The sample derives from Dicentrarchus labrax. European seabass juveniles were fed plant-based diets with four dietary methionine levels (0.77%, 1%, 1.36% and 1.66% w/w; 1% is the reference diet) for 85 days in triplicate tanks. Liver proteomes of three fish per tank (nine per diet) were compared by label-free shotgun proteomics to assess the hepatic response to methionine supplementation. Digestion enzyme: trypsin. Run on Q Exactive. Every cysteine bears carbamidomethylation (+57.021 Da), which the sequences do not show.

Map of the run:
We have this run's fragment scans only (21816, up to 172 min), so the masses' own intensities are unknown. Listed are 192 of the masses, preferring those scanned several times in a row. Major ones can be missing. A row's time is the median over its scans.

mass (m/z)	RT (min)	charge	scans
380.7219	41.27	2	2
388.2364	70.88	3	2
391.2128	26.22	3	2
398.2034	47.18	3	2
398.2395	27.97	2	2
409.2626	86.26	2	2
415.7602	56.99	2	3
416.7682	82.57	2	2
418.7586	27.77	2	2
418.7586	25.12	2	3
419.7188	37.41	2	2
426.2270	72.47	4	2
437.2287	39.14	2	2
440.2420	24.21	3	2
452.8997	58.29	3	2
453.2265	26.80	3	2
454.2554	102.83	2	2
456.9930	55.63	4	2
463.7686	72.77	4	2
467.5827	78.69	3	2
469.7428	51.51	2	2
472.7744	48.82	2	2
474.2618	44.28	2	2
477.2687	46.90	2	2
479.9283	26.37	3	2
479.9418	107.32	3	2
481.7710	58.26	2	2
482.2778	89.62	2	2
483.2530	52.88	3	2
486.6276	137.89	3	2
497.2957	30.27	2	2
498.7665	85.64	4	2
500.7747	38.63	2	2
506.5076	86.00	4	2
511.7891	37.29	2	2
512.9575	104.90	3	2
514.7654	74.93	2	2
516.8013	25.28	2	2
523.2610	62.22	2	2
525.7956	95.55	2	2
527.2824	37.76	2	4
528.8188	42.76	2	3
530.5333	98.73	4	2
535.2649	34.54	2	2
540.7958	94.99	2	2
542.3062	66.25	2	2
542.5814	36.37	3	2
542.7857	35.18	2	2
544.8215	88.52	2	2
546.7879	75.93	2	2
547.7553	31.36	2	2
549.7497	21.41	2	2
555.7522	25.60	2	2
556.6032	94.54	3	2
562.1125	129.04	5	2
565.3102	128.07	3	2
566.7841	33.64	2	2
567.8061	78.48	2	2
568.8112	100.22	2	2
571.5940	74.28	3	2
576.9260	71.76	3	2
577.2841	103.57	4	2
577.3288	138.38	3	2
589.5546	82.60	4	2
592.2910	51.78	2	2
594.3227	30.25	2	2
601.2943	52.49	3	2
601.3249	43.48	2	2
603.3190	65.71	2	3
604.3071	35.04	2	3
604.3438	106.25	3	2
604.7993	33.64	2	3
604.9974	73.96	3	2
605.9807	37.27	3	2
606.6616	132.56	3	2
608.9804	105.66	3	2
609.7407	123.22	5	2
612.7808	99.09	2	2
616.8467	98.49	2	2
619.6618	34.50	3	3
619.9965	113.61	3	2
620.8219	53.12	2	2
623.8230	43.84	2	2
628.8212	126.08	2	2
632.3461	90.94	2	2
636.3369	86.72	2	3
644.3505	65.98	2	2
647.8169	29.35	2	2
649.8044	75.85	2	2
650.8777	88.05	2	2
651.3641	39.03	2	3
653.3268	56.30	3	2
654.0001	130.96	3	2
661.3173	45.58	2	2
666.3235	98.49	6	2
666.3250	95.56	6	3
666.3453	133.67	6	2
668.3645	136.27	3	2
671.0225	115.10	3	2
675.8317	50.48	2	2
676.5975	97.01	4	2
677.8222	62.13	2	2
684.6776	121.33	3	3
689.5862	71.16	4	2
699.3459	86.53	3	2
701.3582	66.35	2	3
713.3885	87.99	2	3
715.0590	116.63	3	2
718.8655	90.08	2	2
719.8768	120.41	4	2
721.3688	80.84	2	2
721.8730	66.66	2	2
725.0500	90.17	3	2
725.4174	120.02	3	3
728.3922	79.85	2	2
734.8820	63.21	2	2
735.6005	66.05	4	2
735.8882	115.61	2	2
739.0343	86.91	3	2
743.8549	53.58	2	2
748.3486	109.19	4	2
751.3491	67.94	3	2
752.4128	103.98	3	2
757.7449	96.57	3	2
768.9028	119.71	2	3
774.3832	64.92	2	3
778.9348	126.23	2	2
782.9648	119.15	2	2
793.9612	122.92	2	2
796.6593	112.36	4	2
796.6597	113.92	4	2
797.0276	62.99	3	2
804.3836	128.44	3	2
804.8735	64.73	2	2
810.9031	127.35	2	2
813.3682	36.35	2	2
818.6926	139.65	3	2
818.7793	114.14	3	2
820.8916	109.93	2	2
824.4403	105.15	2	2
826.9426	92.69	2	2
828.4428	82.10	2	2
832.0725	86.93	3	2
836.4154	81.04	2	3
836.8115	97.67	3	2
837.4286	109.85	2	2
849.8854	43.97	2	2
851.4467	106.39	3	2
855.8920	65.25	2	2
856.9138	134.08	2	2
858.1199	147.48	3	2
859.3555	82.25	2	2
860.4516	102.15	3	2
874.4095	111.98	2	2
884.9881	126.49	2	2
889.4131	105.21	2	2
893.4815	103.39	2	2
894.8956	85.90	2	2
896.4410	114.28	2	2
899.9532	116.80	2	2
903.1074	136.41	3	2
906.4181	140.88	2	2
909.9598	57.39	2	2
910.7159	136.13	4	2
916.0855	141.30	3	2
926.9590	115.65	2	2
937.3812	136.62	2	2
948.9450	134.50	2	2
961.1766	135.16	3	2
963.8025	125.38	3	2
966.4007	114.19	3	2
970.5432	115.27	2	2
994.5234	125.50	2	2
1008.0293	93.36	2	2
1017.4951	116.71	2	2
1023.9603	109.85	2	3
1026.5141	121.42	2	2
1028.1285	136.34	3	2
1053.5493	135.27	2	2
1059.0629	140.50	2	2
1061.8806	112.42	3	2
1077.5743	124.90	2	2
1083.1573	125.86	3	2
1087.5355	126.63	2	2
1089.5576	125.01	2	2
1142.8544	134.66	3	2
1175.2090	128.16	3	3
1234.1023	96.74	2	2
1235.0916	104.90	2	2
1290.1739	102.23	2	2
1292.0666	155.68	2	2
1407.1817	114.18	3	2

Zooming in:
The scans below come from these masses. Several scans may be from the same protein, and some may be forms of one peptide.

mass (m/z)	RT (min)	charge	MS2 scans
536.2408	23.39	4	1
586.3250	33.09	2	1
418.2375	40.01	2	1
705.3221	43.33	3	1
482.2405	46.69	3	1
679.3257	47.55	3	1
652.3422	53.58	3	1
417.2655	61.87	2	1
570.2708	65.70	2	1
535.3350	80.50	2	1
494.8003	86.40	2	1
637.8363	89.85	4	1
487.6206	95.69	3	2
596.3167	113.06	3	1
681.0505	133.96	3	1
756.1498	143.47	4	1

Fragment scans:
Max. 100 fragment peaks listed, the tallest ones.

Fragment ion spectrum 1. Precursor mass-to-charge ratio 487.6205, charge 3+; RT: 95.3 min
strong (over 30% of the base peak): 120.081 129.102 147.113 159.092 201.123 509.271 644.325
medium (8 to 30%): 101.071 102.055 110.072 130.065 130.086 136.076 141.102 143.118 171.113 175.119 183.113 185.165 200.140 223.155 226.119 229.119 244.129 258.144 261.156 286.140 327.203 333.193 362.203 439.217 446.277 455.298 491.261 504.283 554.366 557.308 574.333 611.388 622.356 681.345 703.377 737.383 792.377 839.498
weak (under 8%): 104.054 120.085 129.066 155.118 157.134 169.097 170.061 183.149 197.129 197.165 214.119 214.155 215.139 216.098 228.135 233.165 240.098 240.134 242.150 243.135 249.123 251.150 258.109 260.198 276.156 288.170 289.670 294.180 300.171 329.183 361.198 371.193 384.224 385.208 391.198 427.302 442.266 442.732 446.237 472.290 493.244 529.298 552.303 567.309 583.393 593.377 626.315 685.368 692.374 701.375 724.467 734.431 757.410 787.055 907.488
Ions assigned: y1 +K at 147.11, y2 +N at 261.16, y3 +T at 362.20, y4 +F at 509.27, y5 +I at 622.36, y6 +D at 737.38, y8 +GI at 907.49, b4 at 455.30, b5 +V at 554.37, b6 +G at 611.39, b7 +I at 724.47, b8 +D at 839.50, y1-18 at 129.10, y1-17 at 130.09, y2-17 at 244.13, y4-18 at 491.26, b6-18 at 593.38, a4 at 427.30, a6 at 583.39, int. GID at 286.14, int. VNL at 327.20, int. NLVG at 384.22, int. VGID at 385.21, immonium F at 120.08
Peptide call: KVNLVGIDIFTNK
Confidence: 99%
From: Eukaryotic translation initiation factor 5A (A0A8C4F0L8)

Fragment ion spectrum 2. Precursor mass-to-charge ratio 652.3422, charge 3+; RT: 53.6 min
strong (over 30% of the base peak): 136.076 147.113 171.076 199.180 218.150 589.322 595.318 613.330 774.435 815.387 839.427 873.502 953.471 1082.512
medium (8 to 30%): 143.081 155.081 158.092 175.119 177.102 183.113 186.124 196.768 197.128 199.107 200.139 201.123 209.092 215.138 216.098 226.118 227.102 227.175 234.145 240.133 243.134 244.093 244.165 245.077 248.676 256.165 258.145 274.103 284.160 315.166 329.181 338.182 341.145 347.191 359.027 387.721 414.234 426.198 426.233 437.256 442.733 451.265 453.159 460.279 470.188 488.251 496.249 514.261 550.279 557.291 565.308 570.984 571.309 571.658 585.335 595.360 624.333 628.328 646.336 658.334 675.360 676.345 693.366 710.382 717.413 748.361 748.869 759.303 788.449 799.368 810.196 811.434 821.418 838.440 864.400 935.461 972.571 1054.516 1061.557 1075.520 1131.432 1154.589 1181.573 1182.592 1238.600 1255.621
Ions assigned: y1 +K at 147.11, y2 +A at 218.15, y3 +E at 347.19, y4 +I at 460.28, y5 +E at 589.32, y6 +K at 717.41, y7 +G at 774.44, y7^2 at 387.72, y8 +V at 873.50, y8^2 at 437.26, y15^3 at 570.98, b2 +ED at 245.08, b4 +LR at 514.26, b5 +V at 613.33, b6 +P at 710.38, b7 +E at 839.43, b8 +N at 953.47, b9 +E at 1082.51, b10 +V at 1181.57, b11 +G at 1238.60, y2-18 at 200.14, y2-17 at 201.12, y3-18 at 329.18, y5-18 at 571.31, b4-18 at 496.25, b5-18 at 595.32, b7-18 at 821.42, b8-18 at 935.46, a5 at 585.34, a7 at 811.43, a9 at 1054.52, prec-18^3 at 646.34, int. GK at 186.12, int. VP at 197.13, int. PE-28 at 199.11, int. PE-18 at 209.09, int. EI-28 at 215.14, int. EN-28 at 216.10, int. PE at 227.10, int. KE-18 at 240.13, int. EI at 243.13, int. EN at 244.09, int. KE at 258.15, int. GKE at 315.17, int. PEN at 341.15, int. EVGK at 414.23, int. PENE at 470.19
Peptide call: EDLRVPENEVGKEIEAK
Confidence: 99%
From: Eukaryotic translation initiation factor 5A (A0A8C4F0L8)

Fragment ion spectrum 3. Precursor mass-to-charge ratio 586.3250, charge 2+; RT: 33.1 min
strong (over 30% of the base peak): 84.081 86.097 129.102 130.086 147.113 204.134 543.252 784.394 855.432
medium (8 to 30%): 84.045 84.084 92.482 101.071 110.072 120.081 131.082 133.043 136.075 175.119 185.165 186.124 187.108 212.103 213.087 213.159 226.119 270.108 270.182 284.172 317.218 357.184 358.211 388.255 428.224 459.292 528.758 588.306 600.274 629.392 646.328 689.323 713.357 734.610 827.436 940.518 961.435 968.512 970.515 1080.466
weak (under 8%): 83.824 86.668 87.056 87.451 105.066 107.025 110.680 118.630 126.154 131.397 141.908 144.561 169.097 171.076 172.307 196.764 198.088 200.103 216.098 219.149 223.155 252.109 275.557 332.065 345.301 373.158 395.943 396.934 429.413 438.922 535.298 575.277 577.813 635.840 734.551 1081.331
Ions assigned: y1 +K at 147.11, y3 +VA at 317.22, y4 +A at 388.26, y5 +A at 459.29, b7 at 713.36, b7^2 at 357.18, b8 +A at 784.39, b9 +A at 855.43, b9^2 at 428.22, y1-18 at 129.10, y1-17 at 130.09, y10-17 at 940.52, a2 at 187.11, a9 at 827.44, prec-17^2 at 577.81, immonium K-17 at 84.08
Peptide call: DVSRPASAAVAK
Confidence: 40%
Lower-ranked matches: DVRNAVEAAVK (prob. 15%)
Different peptides fit this precursor.
From: BTB/POZ domain-containing protein (prr36a, A0A8C4IEF5), if the peptide is right

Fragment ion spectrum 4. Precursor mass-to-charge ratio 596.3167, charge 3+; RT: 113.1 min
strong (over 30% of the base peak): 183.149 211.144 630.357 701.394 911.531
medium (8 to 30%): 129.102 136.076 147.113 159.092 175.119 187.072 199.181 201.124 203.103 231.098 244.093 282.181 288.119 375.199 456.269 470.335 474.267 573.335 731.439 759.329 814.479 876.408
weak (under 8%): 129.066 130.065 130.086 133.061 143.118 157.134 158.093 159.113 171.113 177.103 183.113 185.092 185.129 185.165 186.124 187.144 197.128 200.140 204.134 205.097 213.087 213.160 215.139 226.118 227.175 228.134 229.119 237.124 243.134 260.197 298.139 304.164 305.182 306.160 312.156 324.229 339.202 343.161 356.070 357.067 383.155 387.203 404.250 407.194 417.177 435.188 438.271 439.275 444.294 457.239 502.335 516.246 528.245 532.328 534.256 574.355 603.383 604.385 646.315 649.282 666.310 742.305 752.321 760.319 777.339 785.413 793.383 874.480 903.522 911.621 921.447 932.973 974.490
Ions assigned: y1 +R at 175.12, y2 +E at 304.16, y3 +A at 375.20, y4 +V at 474.27, y5 +V at 573.34, y6 +G at 630.36, y7 +A at 701.39, y8 +L at 814.48, y9 +P at 911.53, y9^2 at 456.27, b2 +TE at 231.10, b3 +G at 288.12, b4 +F at 435.19, b5 +V at 534.26, b6 +D at 649.28, b7 +Q at 777.34, b8 +V at 876.41, y1-17 at 158.09, y4-17 at 457.24, b2-18 at 213.09, b4-18 at 417.18, b5-18 at 516.25, b7-18 at 759.33, b7-17 at 760.32, a2 at 203.10, a4 at 407.19, int. AG at 129.07, int. VA-28 at 143.12, int. LA-28 at 157.13, int. VA at 171.11, int. GF-28 at 177.10, int. PL-28 at 183.15, int. LA at 185.13, int. EG at 187.07, int. VP at 197.13, int. QV-28 at 200.14, int. GF at 205.10, int. PL at 211.14, int. QV at 228.13, int. DQ at 244.09, int. PLA at 282.18, int. PLAG at 339.20, int. VDQ at 343.16, int. QVPL at 438.27
Peptide call: TEGFVDQVPLAGVVAER
Confidence: 99%
From: Acyl-coenzyme A thioesterase 4 (LOC127353894, A0A8C4ESF6)

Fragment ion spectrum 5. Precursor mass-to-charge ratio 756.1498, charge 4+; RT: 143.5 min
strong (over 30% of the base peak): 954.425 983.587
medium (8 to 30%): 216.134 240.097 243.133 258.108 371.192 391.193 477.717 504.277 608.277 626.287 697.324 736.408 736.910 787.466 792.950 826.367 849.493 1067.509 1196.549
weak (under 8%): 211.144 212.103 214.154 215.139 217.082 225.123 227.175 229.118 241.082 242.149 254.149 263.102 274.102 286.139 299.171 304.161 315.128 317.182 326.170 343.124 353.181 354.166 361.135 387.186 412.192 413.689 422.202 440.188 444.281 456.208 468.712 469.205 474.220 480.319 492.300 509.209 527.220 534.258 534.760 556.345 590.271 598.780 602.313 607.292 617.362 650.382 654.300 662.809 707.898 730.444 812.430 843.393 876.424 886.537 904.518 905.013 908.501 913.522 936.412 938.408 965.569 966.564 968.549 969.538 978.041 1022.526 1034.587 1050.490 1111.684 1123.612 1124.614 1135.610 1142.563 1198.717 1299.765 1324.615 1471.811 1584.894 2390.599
Ions assigned: y2 +ER at 304.16, y3 +S at 391.19, y4 +L at 504.28, y5 +L at 617.36, y6 +L at 730.44, y7 +G at 787.47, y8 +V at 886.54, y9 +P at 983.59, y9^2 at 492.30, y10 +K at 1111.68, y10^2 at 556.35, y11 +S at 1198.72, y12 +T at 1299.77, y12^2 at 650.38, y13^2 +D at 707.90, y14 +G at 1471.81, y14^2 at 736.41, y15 +L at 1584.89, y15^2 at 792.95, y16^2 +I at 849.49, y17^2 +Q at 913.52, y18^2 +E at 978.04, y19^2 +L at 1034.59, b4 at 440.19, b5 +S at 527.22, b6 +V at 626.29, b7 +A at 697.32, b8 +E at 826.37, b8^2 at 413.69, b9 +Q at 954.43, b9^2 at 477.72, b10 +L at 1067.51, b10^2 at 534.26, b11 +E at 1196.55, b11^2 at 598.78, b12 +Q at 1324.62, b12^2 at 662.81, y9-18 at 965.57, y9-17 at 966.56, y17-18^2 at 904.52, y17-17^2 at 905.01, y18-17^2 at 969.54, b5-18 at 509.21, b6-18 at 608.28, b9-18 at 936.41, b9-18^2 at 468.71, b9-17^2 at 469.21, b10-17 at 1050.49, b11-17^2 at 590.27, b12-17^2 at 654.30, a4 at 412.19, int. QL-28 at 214.15, int. LE-28 at 215.14, int. SK at 216.13, int. DT at 217.08, int. LE-18 at 225.12, int. IL at 227.18, int. EQ-18 at 240.10, int. QL at 242.15, int. LE at 243.13, int. PVG at 254.15, int. EQ at 258.11, int. GDT at 274.10, int. LGD at 286.14, int. TSK-18 at 299.17, int. TSK at 317.18, int. EQL-18 at 353.18, int. GDTS at 361.14, int. EQL at 371.19, int. SVAE at 387.19, int. PVGLL at 480.32, y14^2 13C at 736.91
Peptide call: NSTHSVAEQLEQILGDTSKPVGLLLSER
Confidence: 99%
From: Protein BCCIP homolog (A0A8P4GI15)

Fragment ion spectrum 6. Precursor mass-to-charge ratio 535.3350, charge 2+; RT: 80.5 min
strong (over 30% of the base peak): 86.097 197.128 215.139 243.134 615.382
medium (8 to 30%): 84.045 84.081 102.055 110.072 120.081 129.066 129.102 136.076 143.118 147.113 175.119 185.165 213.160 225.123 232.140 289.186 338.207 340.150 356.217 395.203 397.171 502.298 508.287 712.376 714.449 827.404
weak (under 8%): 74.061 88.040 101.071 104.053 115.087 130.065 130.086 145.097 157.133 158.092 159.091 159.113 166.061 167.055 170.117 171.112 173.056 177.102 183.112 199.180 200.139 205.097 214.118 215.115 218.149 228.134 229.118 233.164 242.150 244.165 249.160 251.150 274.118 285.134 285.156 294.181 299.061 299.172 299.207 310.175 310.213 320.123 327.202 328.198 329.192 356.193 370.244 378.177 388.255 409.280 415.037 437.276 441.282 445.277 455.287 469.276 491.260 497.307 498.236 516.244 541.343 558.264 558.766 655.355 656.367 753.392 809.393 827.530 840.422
Ions assigned: y1 +K at 147.11, y2 +A at 218.15, y3 +A at 289.19, y4 +V at 388.26, y5 +G at 445.28, y6 +G at 502.30, y7 +I at 615.38, y8 +V at 714.45, y9 +L at 827.53, b2 +EL at 243.13, b3 +L at 356.22, b4 +V at 455.29, y1-18 at 129.10, y1-17 at 130.09, y2-18 at 200.14, y4-18 at 370.24, b2-18 at 225.12, b3-18 at 338.21, b4-18 at 437.28, a1 at 102.06, a2 at 215.14, int. IG-28 at 143.12, int. IG at 171.11, int. LV-28 at 185.17, int. LV at 213.16, int. GGV at 214.12, int. IGG at 228.13, int. VAA at 242.15, int. GGVA at 285.16, int. GVAA at 299.17, int. VIGG at 327.20, immonium E-18 at 84.05, immonium K-17 at 84.08, immonium L/I at 86.10
Peptide call: ELLVIGGVAAK
Confidence: 99%
From: ATP-dependent RNA helicase (ddx1, A0A8C4F2C2)

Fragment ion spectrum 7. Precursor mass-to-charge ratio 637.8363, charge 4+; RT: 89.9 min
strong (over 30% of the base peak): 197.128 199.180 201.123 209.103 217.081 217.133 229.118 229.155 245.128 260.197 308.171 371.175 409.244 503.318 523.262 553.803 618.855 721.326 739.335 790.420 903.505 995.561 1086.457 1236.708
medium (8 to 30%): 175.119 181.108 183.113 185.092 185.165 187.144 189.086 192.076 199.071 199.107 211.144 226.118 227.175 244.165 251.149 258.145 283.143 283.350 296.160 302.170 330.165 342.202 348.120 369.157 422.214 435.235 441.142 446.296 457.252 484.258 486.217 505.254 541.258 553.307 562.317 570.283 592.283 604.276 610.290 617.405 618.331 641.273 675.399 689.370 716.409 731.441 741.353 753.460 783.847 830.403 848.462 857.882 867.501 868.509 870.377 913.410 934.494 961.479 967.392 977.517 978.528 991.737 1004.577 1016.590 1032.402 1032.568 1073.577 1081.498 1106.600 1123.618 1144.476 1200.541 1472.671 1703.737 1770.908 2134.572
Ions assigned: y2 +IK at 260.20, y4 +SV at 446.30, y5 +G at 503.32, y7 +HI at 753.46, y8 +N at 867.50, y9 +Q at 995.56, y10 +Q at 1123.62, y10^2 at 562.32, y11 +I at 1236.71, y11^2 at 618.86, y12^2 +I at 675.40, b2 +AH at 209.10, b3 +V at 308.17, b4 +N at 422.21, b5 +T at 523.26, b6 +S at 610.29, b7 +E at 739.34, b8 +M at 870.38, b9^2 +T at 486.22, b10 +D at 1086.46, y9-17 at 978.53, y10-17 at 1106.60, y10-18^2 at 553.31, y10-17^2 at 553.80, b5-18 at 505.25, b6-18 at 592.28, b7-18 at 721.33, a2 at 181.11, int. IGS at 258.15, int. TDI at 330.17, int. DII at 342.20, int. SEM at 348.12
Peptide call: AHVNTSEMTDIIIQQNHIGSVIK
Confidence: 99%
From: Protein BCCIP homolog (A0A8P4GI15)
Probable second peptide in the scan: CPIITAAVWSR [z=2] - y1 at 175.12, b3 at 371.18, b4 at 484.26, y5 at 618.33, y6 at 689.37, y7 at 790.42, y8 at 903.51, y9 at 1016.59

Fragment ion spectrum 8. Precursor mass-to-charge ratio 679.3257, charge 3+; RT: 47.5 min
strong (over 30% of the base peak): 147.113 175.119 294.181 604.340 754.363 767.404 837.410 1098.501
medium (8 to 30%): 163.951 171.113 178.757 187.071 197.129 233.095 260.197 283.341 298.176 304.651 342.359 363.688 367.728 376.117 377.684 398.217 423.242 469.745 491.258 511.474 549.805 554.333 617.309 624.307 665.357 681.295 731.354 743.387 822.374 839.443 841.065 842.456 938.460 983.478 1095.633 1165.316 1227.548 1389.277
Ions assigned: -
Peptide call: no peptide assigned

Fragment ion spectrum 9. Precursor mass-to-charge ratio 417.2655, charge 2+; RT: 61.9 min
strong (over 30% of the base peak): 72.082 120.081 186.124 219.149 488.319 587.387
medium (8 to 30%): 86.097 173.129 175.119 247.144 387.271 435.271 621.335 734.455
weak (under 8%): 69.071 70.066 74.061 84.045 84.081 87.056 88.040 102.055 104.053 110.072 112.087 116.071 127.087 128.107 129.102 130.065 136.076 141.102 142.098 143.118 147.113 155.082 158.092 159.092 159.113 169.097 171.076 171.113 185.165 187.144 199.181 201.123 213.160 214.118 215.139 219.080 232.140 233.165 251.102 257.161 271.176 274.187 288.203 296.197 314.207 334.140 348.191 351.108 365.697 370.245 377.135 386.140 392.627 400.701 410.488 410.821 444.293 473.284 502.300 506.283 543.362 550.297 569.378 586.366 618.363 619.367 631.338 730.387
Ions assigned: y1 +R at 175.12, y2 +V at 274.19, y3 +I at 387.27, y4 +T at 488.32, y5 +V at 587.39, y6 +F at 734.46, b2 +VF at 247.14, y1-17 at 158.09, y2-17 at 257.16, y3-17 at 370.25, y5-18 at 569.38, a2 at 219.15, int. VT-28 at 173.13, int. IV-28 at 185.17, int. TI-28 at 187.14, int. VT at 201.12, int. IV at 213.16, int. TI at 215.14, int. VTI-18 at 296.20, int. VTI at 314.21, int. FVT at 348.19, immonium V at 72.08, immonium T at 74.06, immonium L/I at 86.10, immonium R-17 at 112.09, immonium F at 120.08
Peptide call: VFVTIVR
Confidence: 99%
From: Flavin-containing monooxygenase (LOC127350435, A0A8P4GFA4)

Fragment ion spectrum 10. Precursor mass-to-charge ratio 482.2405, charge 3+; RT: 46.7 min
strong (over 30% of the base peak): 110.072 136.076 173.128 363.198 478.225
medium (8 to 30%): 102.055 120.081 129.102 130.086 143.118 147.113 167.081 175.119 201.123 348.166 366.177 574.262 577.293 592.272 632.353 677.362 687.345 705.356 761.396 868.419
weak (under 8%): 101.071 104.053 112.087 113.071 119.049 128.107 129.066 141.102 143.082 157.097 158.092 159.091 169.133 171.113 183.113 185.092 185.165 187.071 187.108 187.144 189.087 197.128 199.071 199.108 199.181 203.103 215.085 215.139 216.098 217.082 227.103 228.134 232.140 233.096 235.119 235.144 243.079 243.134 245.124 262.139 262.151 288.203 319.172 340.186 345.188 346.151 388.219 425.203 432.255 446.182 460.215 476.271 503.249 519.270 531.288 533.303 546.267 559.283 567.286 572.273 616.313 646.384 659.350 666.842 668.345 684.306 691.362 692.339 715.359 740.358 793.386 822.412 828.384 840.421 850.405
Ions assigned: y1 +R at 175.12, y2 +S at 262.15, y3 +T at 363.20, y4 +D at 478.23, y5 +V at 577.29, y6 +Y at 740.36, b3 +EVH at 366.18, b5 +PE at 592.27, b6 +L at 705.36, b7 +Y at 868.42, y1-17 at 158.09, y2-17 at 245.12, y3-18 at 345.19, y4-18 at 460.22, y5-18 at 559.28, b3-18 at 348.17, b5-18 at 574.26, b6-18 at 687.35, b7-18 at 850.41, a1 at 102.06, a2 at 201.12, a6 at 677.36, a7 at 840.42, int. TS at 189.09, int. DT-18 at 199.07, int. PE-28 at 199.11, int. EL-28 at 215.14, int. DT at 217.08, int. PE at 227.10, int. HP at 235.12, int. EL at 243.13, int. PEL at 340.19, int. PELY at 503.25, immonium H at 110.07, immonium R-17 at 112.09, immonium Y at 136.08
Peptide call: EVHPELYVDTSR
Confidence: 99%
From: Endoplasmic reticulum-Golgi intermediate compartment protein (ergic3, A0A8P4GQ76)

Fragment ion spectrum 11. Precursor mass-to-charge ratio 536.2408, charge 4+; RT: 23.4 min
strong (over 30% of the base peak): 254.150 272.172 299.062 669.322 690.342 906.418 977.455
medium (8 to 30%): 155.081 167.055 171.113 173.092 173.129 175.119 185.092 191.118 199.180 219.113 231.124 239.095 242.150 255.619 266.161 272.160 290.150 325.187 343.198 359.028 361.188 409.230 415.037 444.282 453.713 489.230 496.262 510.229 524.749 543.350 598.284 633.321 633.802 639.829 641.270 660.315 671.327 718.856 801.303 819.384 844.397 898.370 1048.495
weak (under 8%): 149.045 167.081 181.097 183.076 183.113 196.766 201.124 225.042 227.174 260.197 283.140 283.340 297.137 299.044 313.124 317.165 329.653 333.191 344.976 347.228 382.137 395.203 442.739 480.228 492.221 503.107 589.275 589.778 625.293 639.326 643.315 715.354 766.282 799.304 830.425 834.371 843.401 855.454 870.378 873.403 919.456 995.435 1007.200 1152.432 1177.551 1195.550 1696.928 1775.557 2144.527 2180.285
Ions assigned: y2 +IK at 260.20, y3 +S at 347.23, y4 +P at 444.28, y5 +V at 543.35, y8 +NM(+15.99)D at 919.46, y12^2 at 671.33, b2 +KH at 266.16, b3 +E at 395.20, b4 +D at 510.23, b4^2 at 255.62, b5 +M at 641.27, b6 +C at 801.30, y8-64 at 855.45, y12-64^2 at 639.33, b4-18 at 492.22, y12-64^2 13C at 639.83
Peptide call: KHEDMCPSTHNM(+15.99)DVPSIK
Confidence: 90%
From: Eukaryotic translation initiation factor 5A (A0A8C4F0L8)

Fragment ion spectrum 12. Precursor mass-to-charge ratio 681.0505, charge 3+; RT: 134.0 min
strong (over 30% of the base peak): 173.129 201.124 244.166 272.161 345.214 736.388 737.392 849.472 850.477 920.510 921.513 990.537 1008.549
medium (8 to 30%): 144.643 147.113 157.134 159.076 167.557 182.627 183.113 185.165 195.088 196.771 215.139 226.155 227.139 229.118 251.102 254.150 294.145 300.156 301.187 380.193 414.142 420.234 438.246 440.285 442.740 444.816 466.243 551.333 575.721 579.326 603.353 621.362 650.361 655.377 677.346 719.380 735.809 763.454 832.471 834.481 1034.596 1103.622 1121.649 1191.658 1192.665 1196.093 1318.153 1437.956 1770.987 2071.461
Ions assigned: y1 +K at 147.11, y2 +P at 244.17, y3 +T at 345.21, y5 +YL at 621.36, y6 +D at 736.39, y7 +L at 849.47, y8 +A at 920.51, y11 +ASL at 1191.66, b2 +SA at 159.08, b3 +L at 272.16, b8 at 737.39, b9 +I at 850.48, b10 +A at 921.51, b11 +S at 1008.55, b13 +LA at 1192.67, y2-18 at 226.16, y2-17 at 227.14, y4-18 at 440.29, y5-18 at 603.35, b3-18 at 254.15, b8-18 at 719.38, b9-18 at 832.47, b11-18 at 990.54, b12-18 at 1103.62, int. SL-28 at 173.13, int. SL-18 at 183.11, int. HG at 195.09, int. SL at 201.12, int. LT at 215.14, int. LD at 229.12, int. ALD at 300.16
Peptide call: SALLASHGIASLALDYLTPK
Confidence: 99%
From: Acyl-coenzyme A thioesterase 4 (LOC127353894, A0A8C4ESF6)

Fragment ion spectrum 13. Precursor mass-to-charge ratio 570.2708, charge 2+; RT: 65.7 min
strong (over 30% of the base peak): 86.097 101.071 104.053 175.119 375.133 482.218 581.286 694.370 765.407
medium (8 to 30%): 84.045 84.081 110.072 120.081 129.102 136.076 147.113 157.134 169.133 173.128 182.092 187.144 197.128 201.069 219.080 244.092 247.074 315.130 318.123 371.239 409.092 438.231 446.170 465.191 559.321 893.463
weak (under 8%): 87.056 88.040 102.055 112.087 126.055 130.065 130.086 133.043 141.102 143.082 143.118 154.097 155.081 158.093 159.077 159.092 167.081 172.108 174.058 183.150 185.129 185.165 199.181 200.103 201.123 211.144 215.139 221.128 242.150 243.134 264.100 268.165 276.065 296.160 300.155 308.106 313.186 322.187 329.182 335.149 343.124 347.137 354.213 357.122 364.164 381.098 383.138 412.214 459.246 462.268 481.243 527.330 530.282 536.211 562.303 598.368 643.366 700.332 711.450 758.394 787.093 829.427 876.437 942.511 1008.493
Ions assigned: y1 +R at 175.12, y2 +C at 335.15, y3 +F at 482.22, y4 +V at 581.29, y5 +I at 694.37, y6 +A at 765.41, y7 +Q at 893.46, y8 +D at 1008.49, b2 +MD at 247.07, b3 +Q at 375.13, b4 +A at 446.17, y1-17 at 158.09, y2-17 at 318.12, y3-17 at 465.19, y7-17 at 876.44, b3-18 at 357.12, a2 at 219.08, a3 at 347.14, int. AI-28 at 157.13, int. QA-28 at 172.11, int. AI at 185.13, int. QA at 200.10, int. DQ at 244.09, int. FC at 308.11, int. QAI at 313.19, int. DQA at 315.13, immonium Q-17 at 84.05, immonium L/I at 86.10, immonium D at 88.04, immonium Q at 101.07, immonium M at 104.05, immonium R-17 at 112.09, immonium F at 120.08, immonium C(cam) at 133.04
Peptide call: MDQAIVFCR
Confidence: 99%
From: ATP-dependent RNA helicase (ddx1, A0A8C4F2C2)

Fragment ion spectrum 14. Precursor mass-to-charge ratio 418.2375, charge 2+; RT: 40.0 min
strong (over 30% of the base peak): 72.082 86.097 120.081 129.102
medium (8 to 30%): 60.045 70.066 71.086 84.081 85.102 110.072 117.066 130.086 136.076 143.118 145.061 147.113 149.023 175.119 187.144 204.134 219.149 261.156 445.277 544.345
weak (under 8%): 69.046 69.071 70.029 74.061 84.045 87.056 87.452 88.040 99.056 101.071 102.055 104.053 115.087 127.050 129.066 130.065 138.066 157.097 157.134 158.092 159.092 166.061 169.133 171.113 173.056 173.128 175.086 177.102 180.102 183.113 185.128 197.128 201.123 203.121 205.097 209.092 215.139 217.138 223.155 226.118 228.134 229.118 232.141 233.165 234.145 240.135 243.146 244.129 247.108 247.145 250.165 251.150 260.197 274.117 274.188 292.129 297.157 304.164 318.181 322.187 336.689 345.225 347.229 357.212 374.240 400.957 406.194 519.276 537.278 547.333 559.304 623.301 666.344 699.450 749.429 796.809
Ions assigned: y1 +K at 147.11, y2 +N at 261.16, y3 +L at 374.24, y4 +A at 445.28, y5 +V at 544.35, b2 +SG at 145.06, b3 +F at 292.13, y1-18 at 129.10, y1-17 at 130.09, y2-18 at 243.15, y2-17 at 244.13, y3-17 at 357.21, b2-18 at 127.05, b3-18 at 274.12, a1 at 60.05, a2 at 117.07, int. VA-28 at 143.12, int. AL-28 at 157.13, int. VA at 171.11, int. GF-28 at 177.10, int. AL at 185.13, int. GF at 205.10, int. FV-28 at 219.15, int. LN at 228.13, int. FV at 247.15, int. GFV at 304.16, int. FVA at 318.18, immonium V at 72.08, immonium K-17 at 84.08, immonium L/I at 86.10, immonium N at 87.06, immonium F at 120.08
Peptide call: SGFVALNK
Confidence: 99%
From: ATP-dependent RNA helicase (ddx1, A0A8C4F2C2)

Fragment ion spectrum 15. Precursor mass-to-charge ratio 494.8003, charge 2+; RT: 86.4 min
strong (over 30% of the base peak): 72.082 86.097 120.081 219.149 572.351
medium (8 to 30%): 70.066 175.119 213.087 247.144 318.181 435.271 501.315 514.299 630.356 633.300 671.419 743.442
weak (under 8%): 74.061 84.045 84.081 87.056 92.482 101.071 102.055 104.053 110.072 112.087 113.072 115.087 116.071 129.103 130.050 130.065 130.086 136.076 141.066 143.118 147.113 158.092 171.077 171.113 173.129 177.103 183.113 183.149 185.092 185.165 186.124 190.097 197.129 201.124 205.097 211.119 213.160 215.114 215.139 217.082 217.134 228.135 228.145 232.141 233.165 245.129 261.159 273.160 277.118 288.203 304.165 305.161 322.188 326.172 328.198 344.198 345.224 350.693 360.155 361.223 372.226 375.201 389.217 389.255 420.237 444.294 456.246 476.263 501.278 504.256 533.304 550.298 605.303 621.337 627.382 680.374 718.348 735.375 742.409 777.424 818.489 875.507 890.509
Ions assigned: y1 +R at 175.12, y2 +G at 232.14, y3 +I at 345.22, y4 +V at 444.29, y5 +G at 501.32, y6 +A at 572.35, y7 +V at 671.42, y8 +F at 818.49, y9 +G at 875.51, b2 +LG at 171.11, b3 +F at 318.18, y1-17 at 158.09, y2-17 at 215.11, y3-17 at 328.20, a2 at 143.12, int. GF-28 at 177.10, int. VI-28 at 185.17, int. GF at 205.10, int. VI at 213.16, int. FV-28 at 219.15, int. VAG at 228.14, int. FV at 247.14, int. GFV at 304.17, int. GFVA at 375.20, immonium V at 72.08, immonium L/I at 86.10, immonium R-17 at 112.09, immonium F at 120.08
Peptide call: LGFVAGVIGR
Confidence: 99%
From: V-type proton ATPase subunit a (atp6v0a1a, A0A8C4NTL9)
Probable second peptide in the scan: ARFEELNADLFR [z=3] - b2 at 228.15, y2 at 322.19, y3 at 435.27, b4 at 504.26, y4 at 550.30, y5 at 621.34, b5 at 633.30, y6 at 735.38

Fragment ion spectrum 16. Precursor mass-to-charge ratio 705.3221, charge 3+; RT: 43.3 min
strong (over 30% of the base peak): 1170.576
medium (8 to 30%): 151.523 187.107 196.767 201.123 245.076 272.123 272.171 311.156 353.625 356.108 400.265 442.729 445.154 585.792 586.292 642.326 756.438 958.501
Ions assigned: y2 +PR at 272.17, y3 +K at 400.27, y6 +QDI at 756.44, y8 +SD at 958.50, y10 +PD at 1170.58, y10^2 at 585.79, b3 +GDV at 272.12, int. ED at 245.08, int. EDEA at 445.15, y10^2 13C at 586.29
Peptide call: GDVEEDEAVPDSDQDIKPR
Confidence: 90%
From: Importin N-terminal domain-containing protein (A0A8P4KL75)

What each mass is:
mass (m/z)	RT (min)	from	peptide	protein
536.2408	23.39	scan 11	KHEDMCPSTHNM(+15.99)DVPSIK	Eukaryotic translation initiation factor 5A (A0A8C4F0L8)
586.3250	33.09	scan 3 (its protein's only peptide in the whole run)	DVSRPASAAVAK (only a guess)	prr36a, if the peptide is right (rests on one peptide)
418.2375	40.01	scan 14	SGFVALNK	ddx1
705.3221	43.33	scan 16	GDVEEDEAVPDSDQDIKPR	Importin N-terminal domain-containing protein (A0A8P4KL75)
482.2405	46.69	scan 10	EVHPELYVDTSR	ergic3
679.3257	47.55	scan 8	unknown	-
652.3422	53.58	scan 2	EDLRVPENEVGKEIEAK	Eukaryotic translation initiation factor 5A (A0A8C4F0L8)
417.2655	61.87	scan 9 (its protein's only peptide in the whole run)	VFVTIVR	Flavin-containing monooxygenase (A0A8P4GFA4) (rests on one peptide)
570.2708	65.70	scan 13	MDQAIVFCR	ddx1
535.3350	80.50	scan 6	ELLVIGGVAAK	ddx1
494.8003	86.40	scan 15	LGFVAGVIGR	atp6v0a1a
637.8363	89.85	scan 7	AHVNTSEMTDIIIQQNHIGSVIK	Protein BCCIP homolog (A0A8P4GI15)
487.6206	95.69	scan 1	KVNLVGIDIFTNK	Eukaryotic translation initiation factor 5A (A0A8C4F0L8)
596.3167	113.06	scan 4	TEGFVDQVPLAGVVAER	Acyl-coenzyme A thioesterase 4 (A0A8C4ESF6)
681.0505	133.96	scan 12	SALLASHGIASLALDYLTPK	Acyl-coenzyme A thioesterase 4 (A0A8C4ESF6)
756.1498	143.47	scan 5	NSTHSVAEQLEQILGDTSKPVGLLLSER	Protein BCCIP homolog (A0A8P4GI15)

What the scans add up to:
- Scans 1, 2 and 11: 3 peptides of Eukaryotic translation initiation factor 5A (A0A8C4F0L8). These scans cover residues 56-86 and 111-127 of its 137 residues.
- Scans 4 and 12: 2 peptides of Acyl-coenzyme A thioesterase 4 (LOC127353894, A0A8C4ESF6). These scans cover residues 121-137 and 185-204 of its 437 residues.
- Scans 5 and 7: 2 peptides of Protein BCCIP homolog (A0A8P4GI15). These scans cover residues 81-103 and 155-182 of its 311 residues.
- Scans 6, 13 and 14: 3 peptides of ATP-dependent RNA helicase (ddx1, A0A8C4F2C2). These scans cover residues 253-260, 320-330 and 506-514 of its 740 residues.